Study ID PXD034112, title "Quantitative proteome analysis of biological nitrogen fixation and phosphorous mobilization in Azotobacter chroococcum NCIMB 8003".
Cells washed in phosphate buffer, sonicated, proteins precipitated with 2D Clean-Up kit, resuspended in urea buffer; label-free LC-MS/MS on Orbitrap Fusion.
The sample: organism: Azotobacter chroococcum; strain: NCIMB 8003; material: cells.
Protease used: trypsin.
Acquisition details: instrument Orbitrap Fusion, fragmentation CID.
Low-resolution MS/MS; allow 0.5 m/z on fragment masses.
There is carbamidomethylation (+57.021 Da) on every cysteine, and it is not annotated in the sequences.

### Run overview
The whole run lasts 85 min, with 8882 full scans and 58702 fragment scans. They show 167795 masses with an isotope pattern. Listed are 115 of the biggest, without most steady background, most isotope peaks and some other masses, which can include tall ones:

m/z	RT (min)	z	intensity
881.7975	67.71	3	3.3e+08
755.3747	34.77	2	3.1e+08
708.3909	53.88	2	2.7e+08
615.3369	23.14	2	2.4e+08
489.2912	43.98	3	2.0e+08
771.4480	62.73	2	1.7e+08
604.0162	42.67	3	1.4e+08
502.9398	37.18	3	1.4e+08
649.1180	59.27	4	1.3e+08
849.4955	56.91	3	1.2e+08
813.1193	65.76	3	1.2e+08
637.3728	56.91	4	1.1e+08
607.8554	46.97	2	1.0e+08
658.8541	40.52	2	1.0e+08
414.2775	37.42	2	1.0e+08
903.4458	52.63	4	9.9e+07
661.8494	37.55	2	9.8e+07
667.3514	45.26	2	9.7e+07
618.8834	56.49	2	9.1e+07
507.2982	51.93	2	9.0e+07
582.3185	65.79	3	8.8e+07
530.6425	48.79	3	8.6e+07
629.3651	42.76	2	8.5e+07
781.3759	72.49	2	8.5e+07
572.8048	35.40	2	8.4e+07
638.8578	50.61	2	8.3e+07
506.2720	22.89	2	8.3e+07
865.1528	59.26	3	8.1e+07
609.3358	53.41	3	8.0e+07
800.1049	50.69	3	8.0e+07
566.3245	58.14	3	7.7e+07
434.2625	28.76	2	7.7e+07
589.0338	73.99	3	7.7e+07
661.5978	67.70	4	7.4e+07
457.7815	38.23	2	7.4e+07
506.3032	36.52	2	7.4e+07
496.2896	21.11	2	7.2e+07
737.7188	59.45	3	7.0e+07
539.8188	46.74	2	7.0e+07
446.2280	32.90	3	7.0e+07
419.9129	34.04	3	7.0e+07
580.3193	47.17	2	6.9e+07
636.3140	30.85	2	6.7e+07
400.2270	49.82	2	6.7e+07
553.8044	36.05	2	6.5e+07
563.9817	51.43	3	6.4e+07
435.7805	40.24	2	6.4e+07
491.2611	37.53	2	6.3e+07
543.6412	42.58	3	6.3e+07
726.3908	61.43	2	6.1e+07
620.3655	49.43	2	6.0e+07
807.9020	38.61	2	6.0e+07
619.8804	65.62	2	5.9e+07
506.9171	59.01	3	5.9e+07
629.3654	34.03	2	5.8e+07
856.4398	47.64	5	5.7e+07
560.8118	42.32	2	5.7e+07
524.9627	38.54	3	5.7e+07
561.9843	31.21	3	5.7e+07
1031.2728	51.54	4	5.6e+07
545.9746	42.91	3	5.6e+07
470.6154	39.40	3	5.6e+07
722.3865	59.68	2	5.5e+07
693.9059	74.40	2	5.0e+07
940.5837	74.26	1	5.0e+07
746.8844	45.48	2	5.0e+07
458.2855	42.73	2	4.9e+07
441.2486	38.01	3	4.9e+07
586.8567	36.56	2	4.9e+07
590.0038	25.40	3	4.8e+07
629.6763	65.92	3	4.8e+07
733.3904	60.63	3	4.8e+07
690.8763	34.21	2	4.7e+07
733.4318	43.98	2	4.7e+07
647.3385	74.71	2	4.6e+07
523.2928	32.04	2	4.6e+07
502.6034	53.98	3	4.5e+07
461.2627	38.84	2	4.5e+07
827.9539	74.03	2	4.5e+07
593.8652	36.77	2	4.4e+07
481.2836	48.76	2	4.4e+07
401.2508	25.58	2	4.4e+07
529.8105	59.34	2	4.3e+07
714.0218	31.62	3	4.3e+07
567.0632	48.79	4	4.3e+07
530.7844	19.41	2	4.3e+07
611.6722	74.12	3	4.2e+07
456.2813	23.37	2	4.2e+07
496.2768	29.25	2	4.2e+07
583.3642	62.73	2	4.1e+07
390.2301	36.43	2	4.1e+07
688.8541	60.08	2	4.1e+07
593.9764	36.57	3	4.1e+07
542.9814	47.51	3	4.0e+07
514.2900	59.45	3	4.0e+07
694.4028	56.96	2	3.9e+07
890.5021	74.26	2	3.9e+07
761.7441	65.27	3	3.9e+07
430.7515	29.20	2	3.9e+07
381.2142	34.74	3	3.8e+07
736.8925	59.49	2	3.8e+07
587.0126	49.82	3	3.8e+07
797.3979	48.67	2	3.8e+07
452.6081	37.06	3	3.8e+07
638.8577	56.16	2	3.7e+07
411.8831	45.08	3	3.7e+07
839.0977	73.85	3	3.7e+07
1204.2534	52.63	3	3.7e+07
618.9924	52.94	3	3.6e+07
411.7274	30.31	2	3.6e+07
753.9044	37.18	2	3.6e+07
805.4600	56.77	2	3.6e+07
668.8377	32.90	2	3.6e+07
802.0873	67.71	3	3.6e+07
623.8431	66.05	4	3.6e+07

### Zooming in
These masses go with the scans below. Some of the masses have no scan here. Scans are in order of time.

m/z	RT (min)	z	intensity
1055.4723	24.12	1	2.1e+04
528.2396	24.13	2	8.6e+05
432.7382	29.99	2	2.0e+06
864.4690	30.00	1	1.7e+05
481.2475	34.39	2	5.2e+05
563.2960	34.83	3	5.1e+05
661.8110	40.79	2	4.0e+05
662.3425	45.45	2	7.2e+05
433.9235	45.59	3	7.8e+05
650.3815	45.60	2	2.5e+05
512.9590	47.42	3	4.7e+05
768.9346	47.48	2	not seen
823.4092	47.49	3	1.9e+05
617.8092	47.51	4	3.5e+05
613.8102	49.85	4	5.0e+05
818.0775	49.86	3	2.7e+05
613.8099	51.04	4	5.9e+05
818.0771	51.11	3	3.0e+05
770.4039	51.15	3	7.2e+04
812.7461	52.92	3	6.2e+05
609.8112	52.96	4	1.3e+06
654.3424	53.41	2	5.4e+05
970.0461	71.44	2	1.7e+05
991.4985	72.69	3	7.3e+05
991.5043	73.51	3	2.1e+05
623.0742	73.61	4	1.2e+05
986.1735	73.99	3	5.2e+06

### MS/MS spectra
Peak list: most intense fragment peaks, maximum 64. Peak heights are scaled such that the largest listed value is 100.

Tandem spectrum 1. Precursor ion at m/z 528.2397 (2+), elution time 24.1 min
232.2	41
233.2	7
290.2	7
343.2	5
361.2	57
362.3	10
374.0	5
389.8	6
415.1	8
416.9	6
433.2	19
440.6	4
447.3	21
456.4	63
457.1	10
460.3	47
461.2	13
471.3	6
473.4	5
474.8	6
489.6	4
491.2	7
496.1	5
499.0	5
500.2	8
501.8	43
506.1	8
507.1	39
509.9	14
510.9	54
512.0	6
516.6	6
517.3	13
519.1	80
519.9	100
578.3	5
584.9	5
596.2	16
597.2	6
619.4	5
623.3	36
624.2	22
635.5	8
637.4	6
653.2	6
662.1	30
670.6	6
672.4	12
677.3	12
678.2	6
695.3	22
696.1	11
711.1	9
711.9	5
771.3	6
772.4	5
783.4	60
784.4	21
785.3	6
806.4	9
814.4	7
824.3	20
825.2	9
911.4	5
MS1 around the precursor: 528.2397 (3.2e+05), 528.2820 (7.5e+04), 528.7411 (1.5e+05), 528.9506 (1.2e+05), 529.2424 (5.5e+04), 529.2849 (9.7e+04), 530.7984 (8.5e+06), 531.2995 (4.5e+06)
Best candidate: GSQCYVEGR [very high]
Explained peaks: 232.2 [y2], 361.2 [y3], 460.3 [y4], 623.3 [y5], 783.4 [y6], 911.4 [y7], 456.4 [y7++], 433.2 [b4], 596.2 [b5], 695.3 [b6], 824.3 [b7], 343.2 [y3-H2O], 447.3 [y7-H2O++], 415.1 [b4-H2O], 578.3 [b5-H2O], 677.3 [b6-H2O], 806.4 [b7-H2O], 519.1 [precursor-H2O++], 362.3 [y3 iso1], 461.2 [y4 iso1], 597.2 [b5 iso1], 696.1 [b6 iso1], 784.4 [y6 iso1], 825.2 [b7 iso1]

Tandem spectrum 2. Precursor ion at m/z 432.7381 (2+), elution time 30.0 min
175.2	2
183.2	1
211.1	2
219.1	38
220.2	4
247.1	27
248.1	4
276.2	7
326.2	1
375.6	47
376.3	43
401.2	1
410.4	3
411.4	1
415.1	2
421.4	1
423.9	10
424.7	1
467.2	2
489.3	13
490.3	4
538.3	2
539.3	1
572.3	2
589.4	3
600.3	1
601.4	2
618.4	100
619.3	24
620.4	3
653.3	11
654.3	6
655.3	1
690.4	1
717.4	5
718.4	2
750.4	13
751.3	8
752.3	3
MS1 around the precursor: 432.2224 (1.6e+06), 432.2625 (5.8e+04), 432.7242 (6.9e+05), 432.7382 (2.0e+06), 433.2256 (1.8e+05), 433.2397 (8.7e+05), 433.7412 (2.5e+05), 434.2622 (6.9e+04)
Best candidate: FVENVTR [very high]
Explained peaks: 175.2 [y1], 276.2 [y2], 489.3 [y4], 618.4 [y5], 717.4 [y6], 247.1 [b2], 376.3 [b3], 490.3 [b4], 589.4 [b5], 572.3 [b5-NH3], 219.1 [a2], 423.9 [precursor-H2O++], 619.3 [y5 iso1], 718.4 [y6 iso1]

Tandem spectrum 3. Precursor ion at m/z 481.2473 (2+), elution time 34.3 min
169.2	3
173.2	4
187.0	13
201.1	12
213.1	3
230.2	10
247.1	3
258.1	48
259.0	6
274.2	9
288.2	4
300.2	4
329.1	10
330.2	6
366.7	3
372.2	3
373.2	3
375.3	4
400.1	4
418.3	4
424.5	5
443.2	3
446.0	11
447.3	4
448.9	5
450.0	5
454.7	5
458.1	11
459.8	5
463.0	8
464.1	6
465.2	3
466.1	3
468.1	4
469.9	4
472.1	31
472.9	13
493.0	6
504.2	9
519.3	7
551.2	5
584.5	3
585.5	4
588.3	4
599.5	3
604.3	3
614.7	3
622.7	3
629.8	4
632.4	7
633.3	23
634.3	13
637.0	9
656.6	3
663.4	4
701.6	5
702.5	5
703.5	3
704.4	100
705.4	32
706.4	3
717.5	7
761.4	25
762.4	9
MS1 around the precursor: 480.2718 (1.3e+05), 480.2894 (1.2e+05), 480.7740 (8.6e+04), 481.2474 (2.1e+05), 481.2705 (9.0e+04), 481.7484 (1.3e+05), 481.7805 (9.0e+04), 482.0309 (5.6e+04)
Best candidate: AWAEETVR [very high]
Explained peaks: 274.2 [y2], 375.3 [y3], 504.2 [y4], 633.3 [y5], 704.4 [y6], 446.0 [y7++], 258.1 [b2], 329.1 [b3], 458.1 [b4], 230.2 [a2], 472.1 [precursor-H2O++], 634.3 [y5 iso1], 705.4 [y6 iso1]

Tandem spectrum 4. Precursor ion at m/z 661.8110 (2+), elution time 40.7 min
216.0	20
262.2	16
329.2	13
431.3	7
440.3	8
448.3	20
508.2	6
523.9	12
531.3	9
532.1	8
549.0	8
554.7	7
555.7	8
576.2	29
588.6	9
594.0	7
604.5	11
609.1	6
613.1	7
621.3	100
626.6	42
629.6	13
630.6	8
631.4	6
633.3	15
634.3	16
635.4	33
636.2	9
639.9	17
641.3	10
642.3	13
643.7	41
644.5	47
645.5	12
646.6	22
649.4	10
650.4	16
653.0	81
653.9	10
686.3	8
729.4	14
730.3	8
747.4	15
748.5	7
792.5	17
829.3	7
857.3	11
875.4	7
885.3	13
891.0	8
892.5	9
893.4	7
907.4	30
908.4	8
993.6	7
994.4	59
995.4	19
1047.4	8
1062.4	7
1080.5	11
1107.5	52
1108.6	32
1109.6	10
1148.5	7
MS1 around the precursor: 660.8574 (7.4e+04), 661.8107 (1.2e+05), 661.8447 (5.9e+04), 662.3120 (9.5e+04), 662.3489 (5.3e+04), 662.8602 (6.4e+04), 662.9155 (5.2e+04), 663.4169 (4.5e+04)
Best candidate: SQLSDESGAWSR [very high]
Explained peaks: 262.2 [y2], 448.3 [y3], 576.2 [y5], 792.5 [y7], 907.4 [y8], 994.4 [y9], 1107.5 [y10], 216.0 [b2], 329.2 [b3], 531.3 [b5], 747.4 [b7], 875.4 [b9], 1148.5 [b11], 431.3 [y3-NH3], 642.3 [b6-H2O], 729.4 [b7-H2O], 653.0 [precursor-H2O++], 748.5 [b7 iso1], 908.4 [y8 iso1], 995.4 [y9 iso1], 1108.6 [y10 iso1]

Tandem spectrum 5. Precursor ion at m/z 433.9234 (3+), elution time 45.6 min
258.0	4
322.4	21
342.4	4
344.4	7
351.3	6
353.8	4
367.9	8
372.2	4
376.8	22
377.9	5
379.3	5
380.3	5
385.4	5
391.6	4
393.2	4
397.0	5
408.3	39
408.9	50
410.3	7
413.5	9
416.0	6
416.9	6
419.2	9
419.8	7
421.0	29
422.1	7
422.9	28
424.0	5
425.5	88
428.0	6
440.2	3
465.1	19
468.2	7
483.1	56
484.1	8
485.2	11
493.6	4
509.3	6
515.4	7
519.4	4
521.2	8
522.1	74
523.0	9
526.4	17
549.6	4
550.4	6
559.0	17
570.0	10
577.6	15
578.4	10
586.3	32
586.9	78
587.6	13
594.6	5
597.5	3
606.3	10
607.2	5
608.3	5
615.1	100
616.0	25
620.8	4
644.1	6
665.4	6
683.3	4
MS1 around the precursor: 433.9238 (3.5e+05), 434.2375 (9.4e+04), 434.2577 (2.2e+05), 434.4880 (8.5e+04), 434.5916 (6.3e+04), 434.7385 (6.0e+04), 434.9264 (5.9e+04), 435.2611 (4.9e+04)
Best candidate: AGENIGALLRGTK [very high]
Explained peaks: 408.3 [y8++], 465.1 [y9++], 522.1 [y10++], 586.3 [y11++], 615.1 [y12++], 258.0 [b3], 372.2 [b4], 485.2 [b5], 577.6 [b12++ or y11-H2O++]

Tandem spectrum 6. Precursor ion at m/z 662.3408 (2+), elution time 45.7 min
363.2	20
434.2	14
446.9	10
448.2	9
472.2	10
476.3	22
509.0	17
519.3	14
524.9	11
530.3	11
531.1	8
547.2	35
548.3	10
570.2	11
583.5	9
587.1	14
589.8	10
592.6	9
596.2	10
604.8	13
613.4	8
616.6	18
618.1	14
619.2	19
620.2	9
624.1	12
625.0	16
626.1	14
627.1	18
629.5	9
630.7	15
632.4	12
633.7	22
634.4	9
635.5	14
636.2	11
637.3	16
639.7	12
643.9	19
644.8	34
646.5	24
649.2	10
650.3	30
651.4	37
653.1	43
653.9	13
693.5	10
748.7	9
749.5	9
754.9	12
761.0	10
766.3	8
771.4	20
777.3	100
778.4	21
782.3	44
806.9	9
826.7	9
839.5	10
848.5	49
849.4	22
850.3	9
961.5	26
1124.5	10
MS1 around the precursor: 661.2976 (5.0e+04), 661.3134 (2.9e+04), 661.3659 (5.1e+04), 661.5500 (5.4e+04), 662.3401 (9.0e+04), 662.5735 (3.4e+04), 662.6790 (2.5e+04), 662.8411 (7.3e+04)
Best candidate: AQYIAPM(+15.99)VQMR [high]; AQYIAPMVQM(+15.99)R [very low]
Explained peaks (top candidate): 434.2 [y3], 777.3 [y6], 848.5 [y7], 961.5 [y8], 1124.5 [y9], 363.2 [b3], 476.3 [b4], 547.2 [b5], 530.3 [b5-NH3], 653.1 [precursor-H2O++], 548.3 [b5 iso1], 778.4 [y6 iso1], 849.4 [y7 iso1]

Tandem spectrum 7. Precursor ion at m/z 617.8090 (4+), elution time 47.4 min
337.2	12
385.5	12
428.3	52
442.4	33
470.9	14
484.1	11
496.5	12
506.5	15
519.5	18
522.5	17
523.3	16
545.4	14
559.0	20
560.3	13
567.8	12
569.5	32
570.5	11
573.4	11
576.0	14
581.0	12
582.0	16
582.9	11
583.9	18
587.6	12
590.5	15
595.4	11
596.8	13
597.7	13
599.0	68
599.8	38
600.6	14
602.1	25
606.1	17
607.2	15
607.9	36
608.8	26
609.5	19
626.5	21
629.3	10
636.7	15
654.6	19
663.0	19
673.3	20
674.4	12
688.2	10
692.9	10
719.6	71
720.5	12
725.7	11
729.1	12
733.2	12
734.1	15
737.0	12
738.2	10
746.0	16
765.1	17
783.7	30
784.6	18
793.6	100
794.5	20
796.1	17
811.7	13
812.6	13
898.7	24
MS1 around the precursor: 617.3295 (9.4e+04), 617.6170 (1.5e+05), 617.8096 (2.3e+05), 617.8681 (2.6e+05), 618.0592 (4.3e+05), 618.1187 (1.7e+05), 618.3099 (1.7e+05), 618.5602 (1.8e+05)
Best candidate: M(+15.99)M(+15.99)IHQPLGGFQGQASDIEIHAR [very high]
Explained peaks: 496.5 [y4], 599.0 [y11++], 663.0 [y12++], 793.6 [y15++], 898.7 [y17++], 599.8 [y17+++], 545.4 [b4], 673.3 [b5], 442.4 [b7++ or y12+++], 470.9 [b8++ or y8++], 765.1 [y14++ or b14++]

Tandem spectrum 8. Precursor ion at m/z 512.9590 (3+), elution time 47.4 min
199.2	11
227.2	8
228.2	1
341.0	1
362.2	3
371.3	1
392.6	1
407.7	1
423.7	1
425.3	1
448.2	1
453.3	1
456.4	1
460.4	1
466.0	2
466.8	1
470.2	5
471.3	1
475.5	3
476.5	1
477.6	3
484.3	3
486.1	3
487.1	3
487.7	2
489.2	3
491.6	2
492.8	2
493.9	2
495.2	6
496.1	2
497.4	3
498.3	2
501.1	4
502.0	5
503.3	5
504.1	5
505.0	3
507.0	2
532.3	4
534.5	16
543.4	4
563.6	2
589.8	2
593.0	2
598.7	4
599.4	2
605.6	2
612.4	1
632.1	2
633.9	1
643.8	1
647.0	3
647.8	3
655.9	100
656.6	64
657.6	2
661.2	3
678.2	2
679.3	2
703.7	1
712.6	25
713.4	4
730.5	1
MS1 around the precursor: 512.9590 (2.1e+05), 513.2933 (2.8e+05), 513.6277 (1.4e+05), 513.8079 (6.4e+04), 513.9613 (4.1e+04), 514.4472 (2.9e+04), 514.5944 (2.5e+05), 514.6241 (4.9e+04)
Best candidate: IINEPYKFGISAGK [very high]
Explained peaks: 362.2 [y4], 532.3 [y6], 679.3 [y7], 534.5 [y10++], 655.9 [y12++], 712.6 [y13++], 227.2 [b2], 470.2 [b4], 503.3 [b8++], 199.2 [a2], 471.3 [b4 iso1]

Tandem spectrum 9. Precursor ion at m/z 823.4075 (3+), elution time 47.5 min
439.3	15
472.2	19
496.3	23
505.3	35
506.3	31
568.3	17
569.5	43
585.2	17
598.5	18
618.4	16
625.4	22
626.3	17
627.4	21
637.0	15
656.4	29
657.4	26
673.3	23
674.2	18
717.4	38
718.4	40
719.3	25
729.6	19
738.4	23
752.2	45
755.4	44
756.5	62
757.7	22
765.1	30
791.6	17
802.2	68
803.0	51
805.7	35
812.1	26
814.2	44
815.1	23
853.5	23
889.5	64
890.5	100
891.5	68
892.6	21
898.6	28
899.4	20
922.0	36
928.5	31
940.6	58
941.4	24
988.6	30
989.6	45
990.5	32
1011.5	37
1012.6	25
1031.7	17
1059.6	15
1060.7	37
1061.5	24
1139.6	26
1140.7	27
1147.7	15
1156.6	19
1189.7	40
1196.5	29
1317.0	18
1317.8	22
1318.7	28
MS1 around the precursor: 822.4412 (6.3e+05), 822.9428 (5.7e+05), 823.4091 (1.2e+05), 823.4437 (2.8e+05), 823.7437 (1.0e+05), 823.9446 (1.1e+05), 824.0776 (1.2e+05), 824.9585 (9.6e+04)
Same neutral mass as scan 7, in a different charge state and at about the same time. Shared peaks include scan 7's b5, y4 and y17++.
Best candidate: M(+15.99)M(+15.99)IHQPLGGFQGQASDIEIHAR [very high]
Explained peaks: 496.3 [y4], 625.4 [y5], 738.4 [y6], 853.5 [y7], 940.6 [y8], 1011.5 [y9], 1139.6 [y10], 1196.5 [y11], 898.6 [y17++], 673.3 [b5], 637.0 [b11++], 729.6 [b13++], 1147.7 [b21++], 656.4 [b5-NH3 or b12-H2O++], 765.1 [y14++ or b14++], 941.4 [y8 iso1], 1012.6 [y9 iso1]

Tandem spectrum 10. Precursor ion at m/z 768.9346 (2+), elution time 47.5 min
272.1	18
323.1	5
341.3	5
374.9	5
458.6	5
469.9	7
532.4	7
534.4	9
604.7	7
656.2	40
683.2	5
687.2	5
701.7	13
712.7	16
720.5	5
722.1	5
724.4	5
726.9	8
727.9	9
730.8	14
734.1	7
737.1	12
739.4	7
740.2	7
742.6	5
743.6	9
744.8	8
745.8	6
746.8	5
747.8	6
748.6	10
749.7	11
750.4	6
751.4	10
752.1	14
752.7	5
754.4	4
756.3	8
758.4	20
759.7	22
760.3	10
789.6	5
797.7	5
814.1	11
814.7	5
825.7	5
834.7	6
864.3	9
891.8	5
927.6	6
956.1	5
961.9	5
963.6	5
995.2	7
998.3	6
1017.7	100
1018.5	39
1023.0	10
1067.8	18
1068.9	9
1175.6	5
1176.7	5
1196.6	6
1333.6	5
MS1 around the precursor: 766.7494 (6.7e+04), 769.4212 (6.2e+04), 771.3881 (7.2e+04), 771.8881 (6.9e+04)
The same neutral mass as scan 8, in a different charge state and at about the same time. The peaks in common include scan 8's y6, y10++, y12++ and y13++.
Best candidate: IINEPYKFGISAGK [very high]
Explained peaks: 532.4 [y6], 1067.8 [y10], 534.4 [y10++], 1196.6 [y11], 656.2 [y12++], 712.7 [y13++], 341.3 [b3], 1175.6 [b10], 1333.6 [b12], 789.6 [y8-H2O], 323.1 [b3-H2O], 760.3 [precursor-H2O++], 1068.9 [y10 iso1]

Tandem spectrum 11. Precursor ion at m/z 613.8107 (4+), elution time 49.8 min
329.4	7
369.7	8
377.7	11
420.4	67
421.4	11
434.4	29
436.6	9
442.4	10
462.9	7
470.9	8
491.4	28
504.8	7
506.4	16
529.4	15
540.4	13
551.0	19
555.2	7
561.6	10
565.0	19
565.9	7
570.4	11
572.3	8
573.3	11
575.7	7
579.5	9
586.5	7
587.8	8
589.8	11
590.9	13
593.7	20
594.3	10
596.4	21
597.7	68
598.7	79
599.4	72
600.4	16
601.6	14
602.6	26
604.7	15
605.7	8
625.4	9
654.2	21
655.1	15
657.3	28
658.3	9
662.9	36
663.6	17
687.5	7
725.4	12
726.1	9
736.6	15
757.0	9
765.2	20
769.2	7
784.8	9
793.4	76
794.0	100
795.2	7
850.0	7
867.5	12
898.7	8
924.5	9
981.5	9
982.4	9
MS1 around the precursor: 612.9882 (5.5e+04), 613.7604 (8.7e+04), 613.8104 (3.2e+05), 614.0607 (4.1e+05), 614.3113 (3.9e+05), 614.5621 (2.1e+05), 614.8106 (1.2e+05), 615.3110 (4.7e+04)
Relative to scan 7, the neutral mass is about 15.99 Da lighter. The peaks in common include scan 7's y11++, y12++, y15++ and y17++.
Best candidate: MM(+15.99)IHQPLGGFQGQASDIEIHAR [low]; M(+15.99)MIHQPLGGFQGQASDIEIHAR [low]
Explained peaks (top candidate): 625.4 [y5], 369.7 [y6++], 470.9 [y8++], 506.4 [y9++], 570.4 [y10++], 598.7 [y11++], 662.9 [y12++], 765.2 [y14++], 793.4 [y15++], 850.0 [y16++], 898.7 [y17++], 329.4 [b5++], 377.7 [b6++], 867.5 [b7], 434.4 [b7++], 924.5 [b8], 462.9 [b8++], 981.5 [b9], 565.0 [b10++], 757.0 [b14++], 491.4 [b9++ or y13+++], 529.4 [b4 or y15+++], 657.3 [b5 or b12++], 736.6 [y13++ or b20+++]

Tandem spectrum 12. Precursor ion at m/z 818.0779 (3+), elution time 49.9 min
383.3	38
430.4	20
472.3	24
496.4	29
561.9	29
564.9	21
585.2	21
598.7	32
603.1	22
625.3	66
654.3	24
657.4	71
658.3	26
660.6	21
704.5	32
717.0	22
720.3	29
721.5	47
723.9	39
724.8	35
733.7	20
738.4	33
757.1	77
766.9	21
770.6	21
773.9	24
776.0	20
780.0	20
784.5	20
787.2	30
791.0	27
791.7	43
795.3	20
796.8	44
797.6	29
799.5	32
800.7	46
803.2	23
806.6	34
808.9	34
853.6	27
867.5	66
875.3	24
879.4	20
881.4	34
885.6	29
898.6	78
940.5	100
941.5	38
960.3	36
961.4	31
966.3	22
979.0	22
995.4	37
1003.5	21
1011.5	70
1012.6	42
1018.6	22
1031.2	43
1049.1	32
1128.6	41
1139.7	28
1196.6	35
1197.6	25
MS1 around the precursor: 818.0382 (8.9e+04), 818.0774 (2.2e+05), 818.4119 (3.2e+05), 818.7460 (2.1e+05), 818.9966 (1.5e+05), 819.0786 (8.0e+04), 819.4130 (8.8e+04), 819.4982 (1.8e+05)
Against scan 9, the neutral mass is about 15.99 Da lighter. Recurring here: that scan's y5, y6, y7, y8, y9, y10, y11 and y17++. Moved by the same mass, divided by the ion's charge: scan 9's b13++ to 721.5.
Best candidate: M(+15.99)MIHQPLGGFQGQASDIEIHAR [low]; MM(+15.99)IHQPLGGFQGQASDIEIHAR [low]
Explained peaks (top candidate): 383.3 [y3], 496.4 [y4], 625.3 [y5], 738.4 [y6], 853.6 [y7], 940.5 [y8], 1011.5 [y9], 1139.7 [y10], 1196.6 [y11], 598.7 [y11++], 898.6 [y17++], 1031.2 [y19++], 867.5 [b7], 1128.6 [b10], 564.9 [b10++], 721.5 [b13++], 757.1 [b14++], 800.7 [b15++], 979.0 [b18++], 784.5 [y15-H2O++], 657.4 [b5 or b12++], 941.5 [y8 iso1], 1012.6 [y9 iso1], 1197.6 [y11 iso1]

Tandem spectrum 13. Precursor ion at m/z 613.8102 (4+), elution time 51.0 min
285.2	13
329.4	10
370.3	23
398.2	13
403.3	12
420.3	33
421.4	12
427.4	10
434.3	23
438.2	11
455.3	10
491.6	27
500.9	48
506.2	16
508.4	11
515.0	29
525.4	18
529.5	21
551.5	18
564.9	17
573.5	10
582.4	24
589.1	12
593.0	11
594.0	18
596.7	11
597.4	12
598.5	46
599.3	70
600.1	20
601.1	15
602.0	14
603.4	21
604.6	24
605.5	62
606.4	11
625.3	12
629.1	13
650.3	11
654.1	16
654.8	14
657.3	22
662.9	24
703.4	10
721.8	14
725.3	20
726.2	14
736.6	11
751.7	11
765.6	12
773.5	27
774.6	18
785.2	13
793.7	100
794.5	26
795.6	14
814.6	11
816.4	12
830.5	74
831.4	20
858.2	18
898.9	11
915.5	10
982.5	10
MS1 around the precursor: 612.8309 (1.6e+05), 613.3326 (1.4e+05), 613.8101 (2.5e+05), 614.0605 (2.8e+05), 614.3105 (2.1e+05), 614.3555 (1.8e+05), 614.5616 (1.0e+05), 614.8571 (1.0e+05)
Best candidate: MM(+15.99)IHQPLGGFQGQASDIEIHAR [low]; M(+15.99)MIHQPLGGFQGQASDIEIHAR [low]
Explained peaks (top candidate): 625.3 [y5], 598.5 [y11++], 662.9 [y12++], 793.7 [y15++], 329.4 [b5++], 434.3 [b7++], 564.9 [b10++], 629.1 [b11++], 858.2 [b16++], 657.3 [b5 or b12++], 736.6 [y13++ or b20+++]

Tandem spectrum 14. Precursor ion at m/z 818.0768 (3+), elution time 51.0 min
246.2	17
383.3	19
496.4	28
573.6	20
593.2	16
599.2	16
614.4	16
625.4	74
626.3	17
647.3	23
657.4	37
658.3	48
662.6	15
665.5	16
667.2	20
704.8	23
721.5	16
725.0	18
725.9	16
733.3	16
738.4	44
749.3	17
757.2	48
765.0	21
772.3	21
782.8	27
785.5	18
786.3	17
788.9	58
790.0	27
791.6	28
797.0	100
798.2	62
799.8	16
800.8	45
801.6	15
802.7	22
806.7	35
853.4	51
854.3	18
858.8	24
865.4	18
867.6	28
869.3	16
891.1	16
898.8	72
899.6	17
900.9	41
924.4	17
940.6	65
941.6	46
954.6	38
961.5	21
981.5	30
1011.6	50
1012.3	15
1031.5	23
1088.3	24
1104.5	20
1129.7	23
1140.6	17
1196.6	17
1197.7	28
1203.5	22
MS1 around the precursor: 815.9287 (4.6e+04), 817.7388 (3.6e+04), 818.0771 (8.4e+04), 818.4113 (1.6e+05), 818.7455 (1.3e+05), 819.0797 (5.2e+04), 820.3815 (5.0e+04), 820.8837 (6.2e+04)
Compared with scan 9, this peptide measures about 15.99 Da lighter. The peaks in common include scan 9's y4, y5, y6, y7, y8, y9, y11 and y17++.
Best candidate: M(+15.99)MIHQPLGGFQGQASDIEIHAR [low]; MM(+15.99)IHQPLGGFQGQASDIEIHAR [low]
Explained peaks (top candidate): 246.2 [y2], 383.3 [y3], 496.4 [y4], 625.4 [y5], 738.4 [y6], 853.4 [y7], 940.6 [y8], 1011.6 [y9], 1196.6 [y11], 599.2 [y11++], 765.0 [y14++], 898.8 [y17++], 867.6 [b7], 924.4 [b8], 981.5 [b9], 757.2 [b14++], 800.8 [b15++], 791.6 [b15-H2O++], 657.4 [b5 or b12++], 721.5 [b13++ or y6-NH3], 626.3 [y5 iso1], 854.3 [y7 iso1], 941.6 [y8 iso1]

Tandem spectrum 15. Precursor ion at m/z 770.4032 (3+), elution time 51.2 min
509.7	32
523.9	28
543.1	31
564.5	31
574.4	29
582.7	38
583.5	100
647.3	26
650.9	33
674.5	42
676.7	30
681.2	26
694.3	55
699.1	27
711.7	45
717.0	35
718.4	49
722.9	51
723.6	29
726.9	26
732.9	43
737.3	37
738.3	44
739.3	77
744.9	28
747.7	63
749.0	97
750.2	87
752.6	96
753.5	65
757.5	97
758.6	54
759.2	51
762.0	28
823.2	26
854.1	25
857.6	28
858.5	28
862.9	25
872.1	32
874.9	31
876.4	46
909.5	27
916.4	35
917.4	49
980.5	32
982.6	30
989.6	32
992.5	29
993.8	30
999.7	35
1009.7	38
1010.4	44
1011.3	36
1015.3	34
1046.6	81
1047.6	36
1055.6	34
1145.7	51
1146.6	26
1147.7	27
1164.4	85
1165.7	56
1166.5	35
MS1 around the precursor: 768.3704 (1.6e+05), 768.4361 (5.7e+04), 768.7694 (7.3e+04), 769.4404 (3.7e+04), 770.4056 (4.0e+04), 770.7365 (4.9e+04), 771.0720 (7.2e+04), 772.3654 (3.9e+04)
Best candidate: YKGEGLEVIGVPSDDFKQEAK [very high]
Explained peaks: 980.5 [y8], 1164.4 [y10], 582.7 [y10++], 916.4 [y17++], 1009.7 [y19++], 876.4 [b8], 989.6 [b9], 523.9 [b10++], 1145.7 [b11], 722.9 [b14++], 854.1 [b16++], 858.5 [b8-H2O], 1046.6 [b19++ or b10], 1146.6 [b11 iso1]

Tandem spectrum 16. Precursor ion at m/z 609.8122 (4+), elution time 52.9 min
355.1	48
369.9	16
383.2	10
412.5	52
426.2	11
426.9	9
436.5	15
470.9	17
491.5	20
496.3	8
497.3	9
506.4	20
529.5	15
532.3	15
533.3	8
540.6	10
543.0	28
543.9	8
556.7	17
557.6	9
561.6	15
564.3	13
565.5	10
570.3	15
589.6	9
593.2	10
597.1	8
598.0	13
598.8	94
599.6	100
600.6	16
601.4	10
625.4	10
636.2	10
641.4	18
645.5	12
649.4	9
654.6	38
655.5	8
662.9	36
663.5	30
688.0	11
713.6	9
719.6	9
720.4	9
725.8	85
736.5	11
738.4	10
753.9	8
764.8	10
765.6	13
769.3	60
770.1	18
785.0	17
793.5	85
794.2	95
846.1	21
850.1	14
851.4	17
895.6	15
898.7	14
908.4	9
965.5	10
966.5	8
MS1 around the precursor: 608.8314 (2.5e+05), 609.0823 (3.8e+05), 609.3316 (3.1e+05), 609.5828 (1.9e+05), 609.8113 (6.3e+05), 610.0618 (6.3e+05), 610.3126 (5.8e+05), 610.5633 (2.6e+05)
Compared with scan 9, this peptide measures about 31.98 Da lighter. Shared peaks include scan 9's y4, y5 and y17++. Moved by the same mass, divided by the ion's charge: that scan's b5 to 641.4, b13++ to 713.6.
Best candidate: MMIHQPLGGFQGQASDIEIHAR [very high]
Explained peaks: 383.2 [y3], 496.3 [y4], 625.4 [y5], 598.8 [y11++], 662.9 [y12++], 736.5 [y13++], 793.5 [y15++], 898.7 [y17++], 725.8 [y20+++], 769.3 [y21+++], 641.4 [b5], 851.4 [b7], 426.2 [b7++], 908.4 [b8], 965.5 [b9], 556.7 [b10++], 649.4 [b12++], 713.6 [b13++], 369.9 [b6++ or y6++], 738.4 [y6 or b6], 850.1 [y16++ or b16++], 966.5 [b9 iso1]

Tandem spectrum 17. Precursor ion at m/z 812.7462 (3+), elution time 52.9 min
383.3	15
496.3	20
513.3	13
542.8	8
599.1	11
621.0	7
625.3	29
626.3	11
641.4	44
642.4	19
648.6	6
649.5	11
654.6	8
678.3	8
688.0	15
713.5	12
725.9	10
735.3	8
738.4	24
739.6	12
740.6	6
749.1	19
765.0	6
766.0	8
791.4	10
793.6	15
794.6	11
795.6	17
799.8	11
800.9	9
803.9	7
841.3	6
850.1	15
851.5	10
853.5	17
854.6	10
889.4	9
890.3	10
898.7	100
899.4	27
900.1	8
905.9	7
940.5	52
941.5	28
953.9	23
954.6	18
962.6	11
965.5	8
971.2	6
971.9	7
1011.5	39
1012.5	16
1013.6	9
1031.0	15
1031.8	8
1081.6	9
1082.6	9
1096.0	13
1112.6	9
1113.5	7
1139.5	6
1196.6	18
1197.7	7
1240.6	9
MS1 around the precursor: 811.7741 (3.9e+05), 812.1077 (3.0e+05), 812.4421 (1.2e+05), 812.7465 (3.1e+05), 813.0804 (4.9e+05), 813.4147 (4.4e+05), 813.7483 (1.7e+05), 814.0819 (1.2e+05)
Same neutral mass as scan 16, at another charge and at about the same time. Recurring here: scan 16's b12++, b13++, y3, y4, y5, y11++, y15++ and y17++.
Best candidate: MMIHQPLGGFQGQASDIEIHAR [very high]
Explained peaks: 383.3 [y3], 496.3 [y4], 625.3 [y5], 738.4 [y6], 853.5 [y7], 940.5 [y8], 1011.5 [y9], 1139.5 [y10], 1196.6 [y11], 599.1 [y11++], 765.0 [y14++], 793.6 [y15++], 898.7 [y17++], 1031.0 [y19++], 688.0 [y19+++], 513.3 [b4], 641.4 [b5], 851.5 [b7], 965.5 [b9], 1112.6 [b10], 1240.6 [b11], 621.0 [b11++], 649.5 [b12++], 713.5 [b13++], 749.1 [b14++], 971.2 [b18++], 1096.0 [b20++], 850.1 [y16++ or b16++], 626.3 [y5 iso1], 642.4 [b5 iso1], 739.6 [y6 iso1], 854.6 [y7 iso1], 941.5 [y8 iso1], 1012.5 [y9 iso1], 1113.5 [b10 iso1], 1197.7 [y11 iso1]

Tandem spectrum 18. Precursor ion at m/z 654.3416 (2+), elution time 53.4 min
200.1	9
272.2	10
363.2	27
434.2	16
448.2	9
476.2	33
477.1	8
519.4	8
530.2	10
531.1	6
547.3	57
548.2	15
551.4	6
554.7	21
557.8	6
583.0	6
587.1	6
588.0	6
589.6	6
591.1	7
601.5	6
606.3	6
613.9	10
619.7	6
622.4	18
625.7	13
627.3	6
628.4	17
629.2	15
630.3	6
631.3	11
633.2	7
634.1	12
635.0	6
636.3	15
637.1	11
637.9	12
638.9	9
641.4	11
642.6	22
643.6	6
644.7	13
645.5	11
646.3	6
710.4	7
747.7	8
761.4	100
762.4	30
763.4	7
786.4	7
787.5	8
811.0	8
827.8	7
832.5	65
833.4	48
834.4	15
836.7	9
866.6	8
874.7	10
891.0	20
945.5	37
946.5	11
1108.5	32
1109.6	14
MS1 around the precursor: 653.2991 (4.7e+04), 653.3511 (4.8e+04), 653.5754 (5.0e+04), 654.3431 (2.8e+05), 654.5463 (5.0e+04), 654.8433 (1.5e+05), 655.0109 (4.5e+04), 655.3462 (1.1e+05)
Against scan 6, the neutral mass is about 16.00 Da lighter. Recurring here: that scan's b3, b4, b5 and y3. Moved by the same mass: scan 6's y6 to 761.4, y7 to 832.5, y8 to 945.5, y9 to 1108.5.
Best candidate: AQYIAPMVQMR [very high]
Explained peaks: 434.2 [y3], 761.4 [y6], 832.5 [y7], 945.5 [y8], 1108.5 [y9], 554.7 [y9++], 200.1 [b2], 363.2 [b3], 476.2 [b4], 547.3 [b5], 530.2 [b5-NH3], 627.3 [b6-NH3], 448.2 [a4], 645.5 [precursor-H2O++], 477.1 [b4 iso1], 548.2 [b5 iso1], 762.4 [y6 iso1], 946.5 [y8 iso1], 1109.6 [y9 iso1]

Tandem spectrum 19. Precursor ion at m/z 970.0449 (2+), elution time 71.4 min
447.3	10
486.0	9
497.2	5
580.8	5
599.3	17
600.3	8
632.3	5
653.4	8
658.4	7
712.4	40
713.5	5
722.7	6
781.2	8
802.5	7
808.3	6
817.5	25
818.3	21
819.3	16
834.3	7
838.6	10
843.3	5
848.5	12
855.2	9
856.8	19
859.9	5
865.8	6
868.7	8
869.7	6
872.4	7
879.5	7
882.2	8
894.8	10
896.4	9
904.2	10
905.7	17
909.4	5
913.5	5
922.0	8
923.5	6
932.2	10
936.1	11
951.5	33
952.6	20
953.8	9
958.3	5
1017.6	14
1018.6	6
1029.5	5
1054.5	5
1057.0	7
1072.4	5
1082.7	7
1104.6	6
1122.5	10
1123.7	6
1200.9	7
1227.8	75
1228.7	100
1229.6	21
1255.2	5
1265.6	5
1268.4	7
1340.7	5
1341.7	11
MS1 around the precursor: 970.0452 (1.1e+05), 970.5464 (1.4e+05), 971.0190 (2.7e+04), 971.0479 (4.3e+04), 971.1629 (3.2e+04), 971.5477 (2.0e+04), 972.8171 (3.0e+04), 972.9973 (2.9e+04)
Best candidate: LIDEQIPLTVCPLSNVK [high]
Explained peaks: 447.3 [y4], 817.5 [y7], 1017.6 [y9], 1227.8 [y11], 1340.7 [y12], 913.5 [y16++], 599.3 [b5], 712.4 [b6], 1122.5 [b10], 1104.6 [b10-H2O], 1265.6 [b11-NH3], 600.3 [b5 iso1], 713.5 [b6 iso1], 1018.6 [y9 iso1]

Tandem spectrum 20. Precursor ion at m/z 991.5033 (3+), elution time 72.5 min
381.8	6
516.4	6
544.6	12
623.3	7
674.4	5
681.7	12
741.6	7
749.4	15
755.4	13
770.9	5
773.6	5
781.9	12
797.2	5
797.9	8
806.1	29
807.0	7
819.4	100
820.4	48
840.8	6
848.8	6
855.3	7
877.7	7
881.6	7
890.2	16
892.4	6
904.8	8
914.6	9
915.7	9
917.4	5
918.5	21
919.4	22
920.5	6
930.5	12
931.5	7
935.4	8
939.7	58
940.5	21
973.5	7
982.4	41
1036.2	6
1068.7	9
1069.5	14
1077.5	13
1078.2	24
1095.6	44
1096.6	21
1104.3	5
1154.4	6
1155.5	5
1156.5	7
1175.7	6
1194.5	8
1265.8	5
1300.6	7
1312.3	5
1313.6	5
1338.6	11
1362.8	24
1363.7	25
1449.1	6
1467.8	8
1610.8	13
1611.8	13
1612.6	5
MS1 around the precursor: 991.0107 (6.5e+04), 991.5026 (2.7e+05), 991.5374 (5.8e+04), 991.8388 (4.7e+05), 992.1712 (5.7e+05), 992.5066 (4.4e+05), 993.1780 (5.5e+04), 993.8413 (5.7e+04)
Best candidate: IANPGGGEARETFFYPAVLYPVTAEM(+15.99)R [high]
Explained peaks: 623.3 [y5], 819.4 [y7], 982.4 [y8], 1095.6 [y9], 1265.8 [y11], 1362.8 [y12], 681.7 [y12++], 1300.6 [b13], 1610.8 [b15], 806.1 [b15++], 890.2 [b17++], 939.7 [b18++], 1175.7 [b22++], 749.4 [b9-H2O], 1068.7 [b20-H2O++], 930.5 [b18-H2O++ or y25+++], 1077.5 [b20++ or y9-H2O], 820.4 [y7 iso1], 1096.6 [y9 iso1], 1363.7 [y12 iso1], 1611.8 [b15 iso1]

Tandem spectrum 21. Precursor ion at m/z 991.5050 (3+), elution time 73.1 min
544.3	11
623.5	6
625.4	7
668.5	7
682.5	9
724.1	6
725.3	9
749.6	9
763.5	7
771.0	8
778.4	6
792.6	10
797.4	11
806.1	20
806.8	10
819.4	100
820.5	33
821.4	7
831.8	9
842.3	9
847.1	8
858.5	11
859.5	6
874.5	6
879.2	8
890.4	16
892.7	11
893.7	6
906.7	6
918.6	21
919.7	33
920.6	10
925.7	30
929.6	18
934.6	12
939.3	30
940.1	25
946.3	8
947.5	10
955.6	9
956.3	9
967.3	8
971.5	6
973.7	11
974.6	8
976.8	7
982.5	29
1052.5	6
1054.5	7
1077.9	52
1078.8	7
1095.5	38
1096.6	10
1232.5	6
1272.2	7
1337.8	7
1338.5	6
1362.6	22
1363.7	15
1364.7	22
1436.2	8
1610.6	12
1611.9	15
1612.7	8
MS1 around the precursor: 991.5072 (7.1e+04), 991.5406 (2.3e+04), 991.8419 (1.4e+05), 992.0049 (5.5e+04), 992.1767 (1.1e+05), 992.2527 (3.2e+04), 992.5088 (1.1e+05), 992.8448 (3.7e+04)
The same precursor as scan 20. Recurring here: that scan's b15, b15++, b18++, y7, y8, y9 and y12.
Best candidate: IANPGGGEARETFFYPAVLYPVTAEM(+15.99)R [high]
Explained peaks: 819.4 [y7], 982.5 [y8], 1095.5 [y9], 1362.6 [y12], 763.5 [y13++], 1337.8 [y24++], 1052.5 [b11], 1610.6 [b15], 806.1 [b15++], 939.3 [b18++], 1077.9 [b20++], 820.5 [y7 iso1], 1096.6 [y9 iso1], 1363.7 [y12 iso1]

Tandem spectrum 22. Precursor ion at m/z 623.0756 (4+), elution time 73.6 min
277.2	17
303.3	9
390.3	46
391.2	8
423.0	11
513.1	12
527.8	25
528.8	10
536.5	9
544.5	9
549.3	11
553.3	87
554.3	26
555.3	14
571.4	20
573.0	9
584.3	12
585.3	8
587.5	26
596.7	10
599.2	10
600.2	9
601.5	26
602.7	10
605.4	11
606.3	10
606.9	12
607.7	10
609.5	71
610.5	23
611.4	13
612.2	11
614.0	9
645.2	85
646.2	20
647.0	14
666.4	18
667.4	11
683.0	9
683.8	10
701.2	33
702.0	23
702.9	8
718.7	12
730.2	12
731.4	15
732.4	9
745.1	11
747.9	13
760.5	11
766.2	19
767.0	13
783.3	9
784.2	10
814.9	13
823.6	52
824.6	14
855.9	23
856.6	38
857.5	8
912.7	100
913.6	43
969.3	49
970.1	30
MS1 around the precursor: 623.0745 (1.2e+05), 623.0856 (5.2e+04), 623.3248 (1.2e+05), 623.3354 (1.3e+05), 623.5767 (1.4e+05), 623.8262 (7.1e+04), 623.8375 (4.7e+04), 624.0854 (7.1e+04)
Best candidate: AKTDPAFLDELAYFQRDYIGR [very high]
Explained peaks: 390.3 [y6++], 609.5 [y9++], 645.2 [y10++], 701.2 [y11++], 766.2 [y12++], 823.6 [y13++], 584.3 [b6], 731.4 [b7], 423.0 [b8++], 601.5 [b11++], 855.9 [b15++], 732.4 [b7 iso1]

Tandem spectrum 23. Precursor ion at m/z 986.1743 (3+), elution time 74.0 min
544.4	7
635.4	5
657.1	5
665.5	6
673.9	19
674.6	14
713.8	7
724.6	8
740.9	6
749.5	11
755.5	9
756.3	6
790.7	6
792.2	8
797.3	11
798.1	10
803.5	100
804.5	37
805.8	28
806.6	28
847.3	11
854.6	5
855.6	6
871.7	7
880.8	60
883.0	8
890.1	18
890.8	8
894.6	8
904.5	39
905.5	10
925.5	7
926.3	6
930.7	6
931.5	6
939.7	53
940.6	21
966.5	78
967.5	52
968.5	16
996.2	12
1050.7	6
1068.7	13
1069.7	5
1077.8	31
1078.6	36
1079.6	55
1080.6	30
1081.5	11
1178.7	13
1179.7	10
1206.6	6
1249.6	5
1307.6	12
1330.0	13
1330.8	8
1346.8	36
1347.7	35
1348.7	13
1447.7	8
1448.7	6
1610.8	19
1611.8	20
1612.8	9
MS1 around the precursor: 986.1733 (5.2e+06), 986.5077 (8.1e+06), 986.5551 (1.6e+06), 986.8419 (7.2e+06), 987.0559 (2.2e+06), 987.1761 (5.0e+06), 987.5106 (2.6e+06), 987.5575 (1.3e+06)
Against scan 20, this peptide measures about 15.99 Da lighter. The peaks in common include scan 20's b15, b15++, b17++ and b18++. Moved by the same mass: scan 20's y7 to 803.5, y8 to 966.5, y9 to 1079.6, y11 to 1249.6, y12 to 1346.8.
Best candidate: IANPGGGEARETFFYPAVLYPVTAEMR [high]
Explained peaks: 803.5 [y7], 966.5 [y8], 1079.6 [y9], 1178.7 [y10], 1249.6 [y11], 1346.8 [y12], 673.9 [y12++], 755.5 [y13++], 1330.0 [y24++], 1447.7 [b14], 724.6 [b14++], 1610.8 [b15], 805.8 [b15++], 890.1 [b17++], 939.7 [b18++], 996.2 [b19++], 1077.8 [b20++], 930.7 [b18-H2O++], 1068.7 [b20-H2O++], 804.5 [y7 iso1], 967.5 [y8 iso1], 1080.6 [y9 iso1], 1179.7 [y10 iso1], 1347.7 [y12 iso1], 1448.7 [b14 iso1], 1611.8 [b15 iso1]

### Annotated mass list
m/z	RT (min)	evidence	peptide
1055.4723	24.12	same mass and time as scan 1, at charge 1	GSQCYVEGR
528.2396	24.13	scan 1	GSQCYVEGR
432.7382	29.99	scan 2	FVENVTR
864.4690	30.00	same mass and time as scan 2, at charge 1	FVENVTR
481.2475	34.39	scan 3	AWAEETVR
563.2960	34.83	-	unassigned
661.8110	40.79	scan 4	SQLSDESGAWSR
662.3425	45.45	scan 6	AQYIAPM(+15.99)VQMR (site uncertain)
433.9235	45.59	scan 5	AGENIGALLRGTK
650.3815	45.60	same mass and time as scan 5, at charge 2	AGENIGALLRGTK
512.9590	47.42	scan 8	IINEPYKFGISAGK
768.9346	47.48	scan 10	IINEPYKFGISAGK
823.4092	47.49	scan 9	M(+15.99)M(+15.99)IHQPLGGFQGQASDIEIHAR
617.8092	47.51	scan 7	M(+15.99)M(+15.99)IHQPLGGFQGQASDIEIHAR
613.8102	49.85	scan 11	MM(+15.99)IHQPLGGFQGQASDIEIHAR (site uncertain)
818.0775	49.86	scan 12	M(+15.99)MIHQPLGGFQGQASDIEIHAR (site uncertain)
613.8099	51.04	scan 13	MM(+15.99)IHQPLGGFQGQASDIEIHAR (site uncertain)
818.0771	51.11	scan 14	M(+15.99)MIHQPLGGFQGQASDIEIHAR (site uncertain)
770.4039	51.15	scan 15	YKGEGLEVIGVPSDDFKQEAK
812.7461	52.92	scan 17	MMIHQPLGGFQGQASDIEIHAR
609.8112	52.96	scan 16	MMIHQPLGGFQGQASDIEIHAR
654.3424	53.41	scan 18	AQYIAPMVQMR
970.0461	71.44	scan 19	LIDEQIPLTVCPLSNVK
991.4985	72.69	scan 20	IANPGGGEARETFFYPAVLYPVTAEM(+15.99)R
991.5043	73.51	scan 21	IANPGGGEARETFFYPAVLYPVTAEM(+15.99)R
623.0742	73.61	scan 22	AKTDPAFLDELAYFQRDYIGR
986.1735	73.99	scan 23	IANPGGGEARETFFYPAVLYPVTAEMR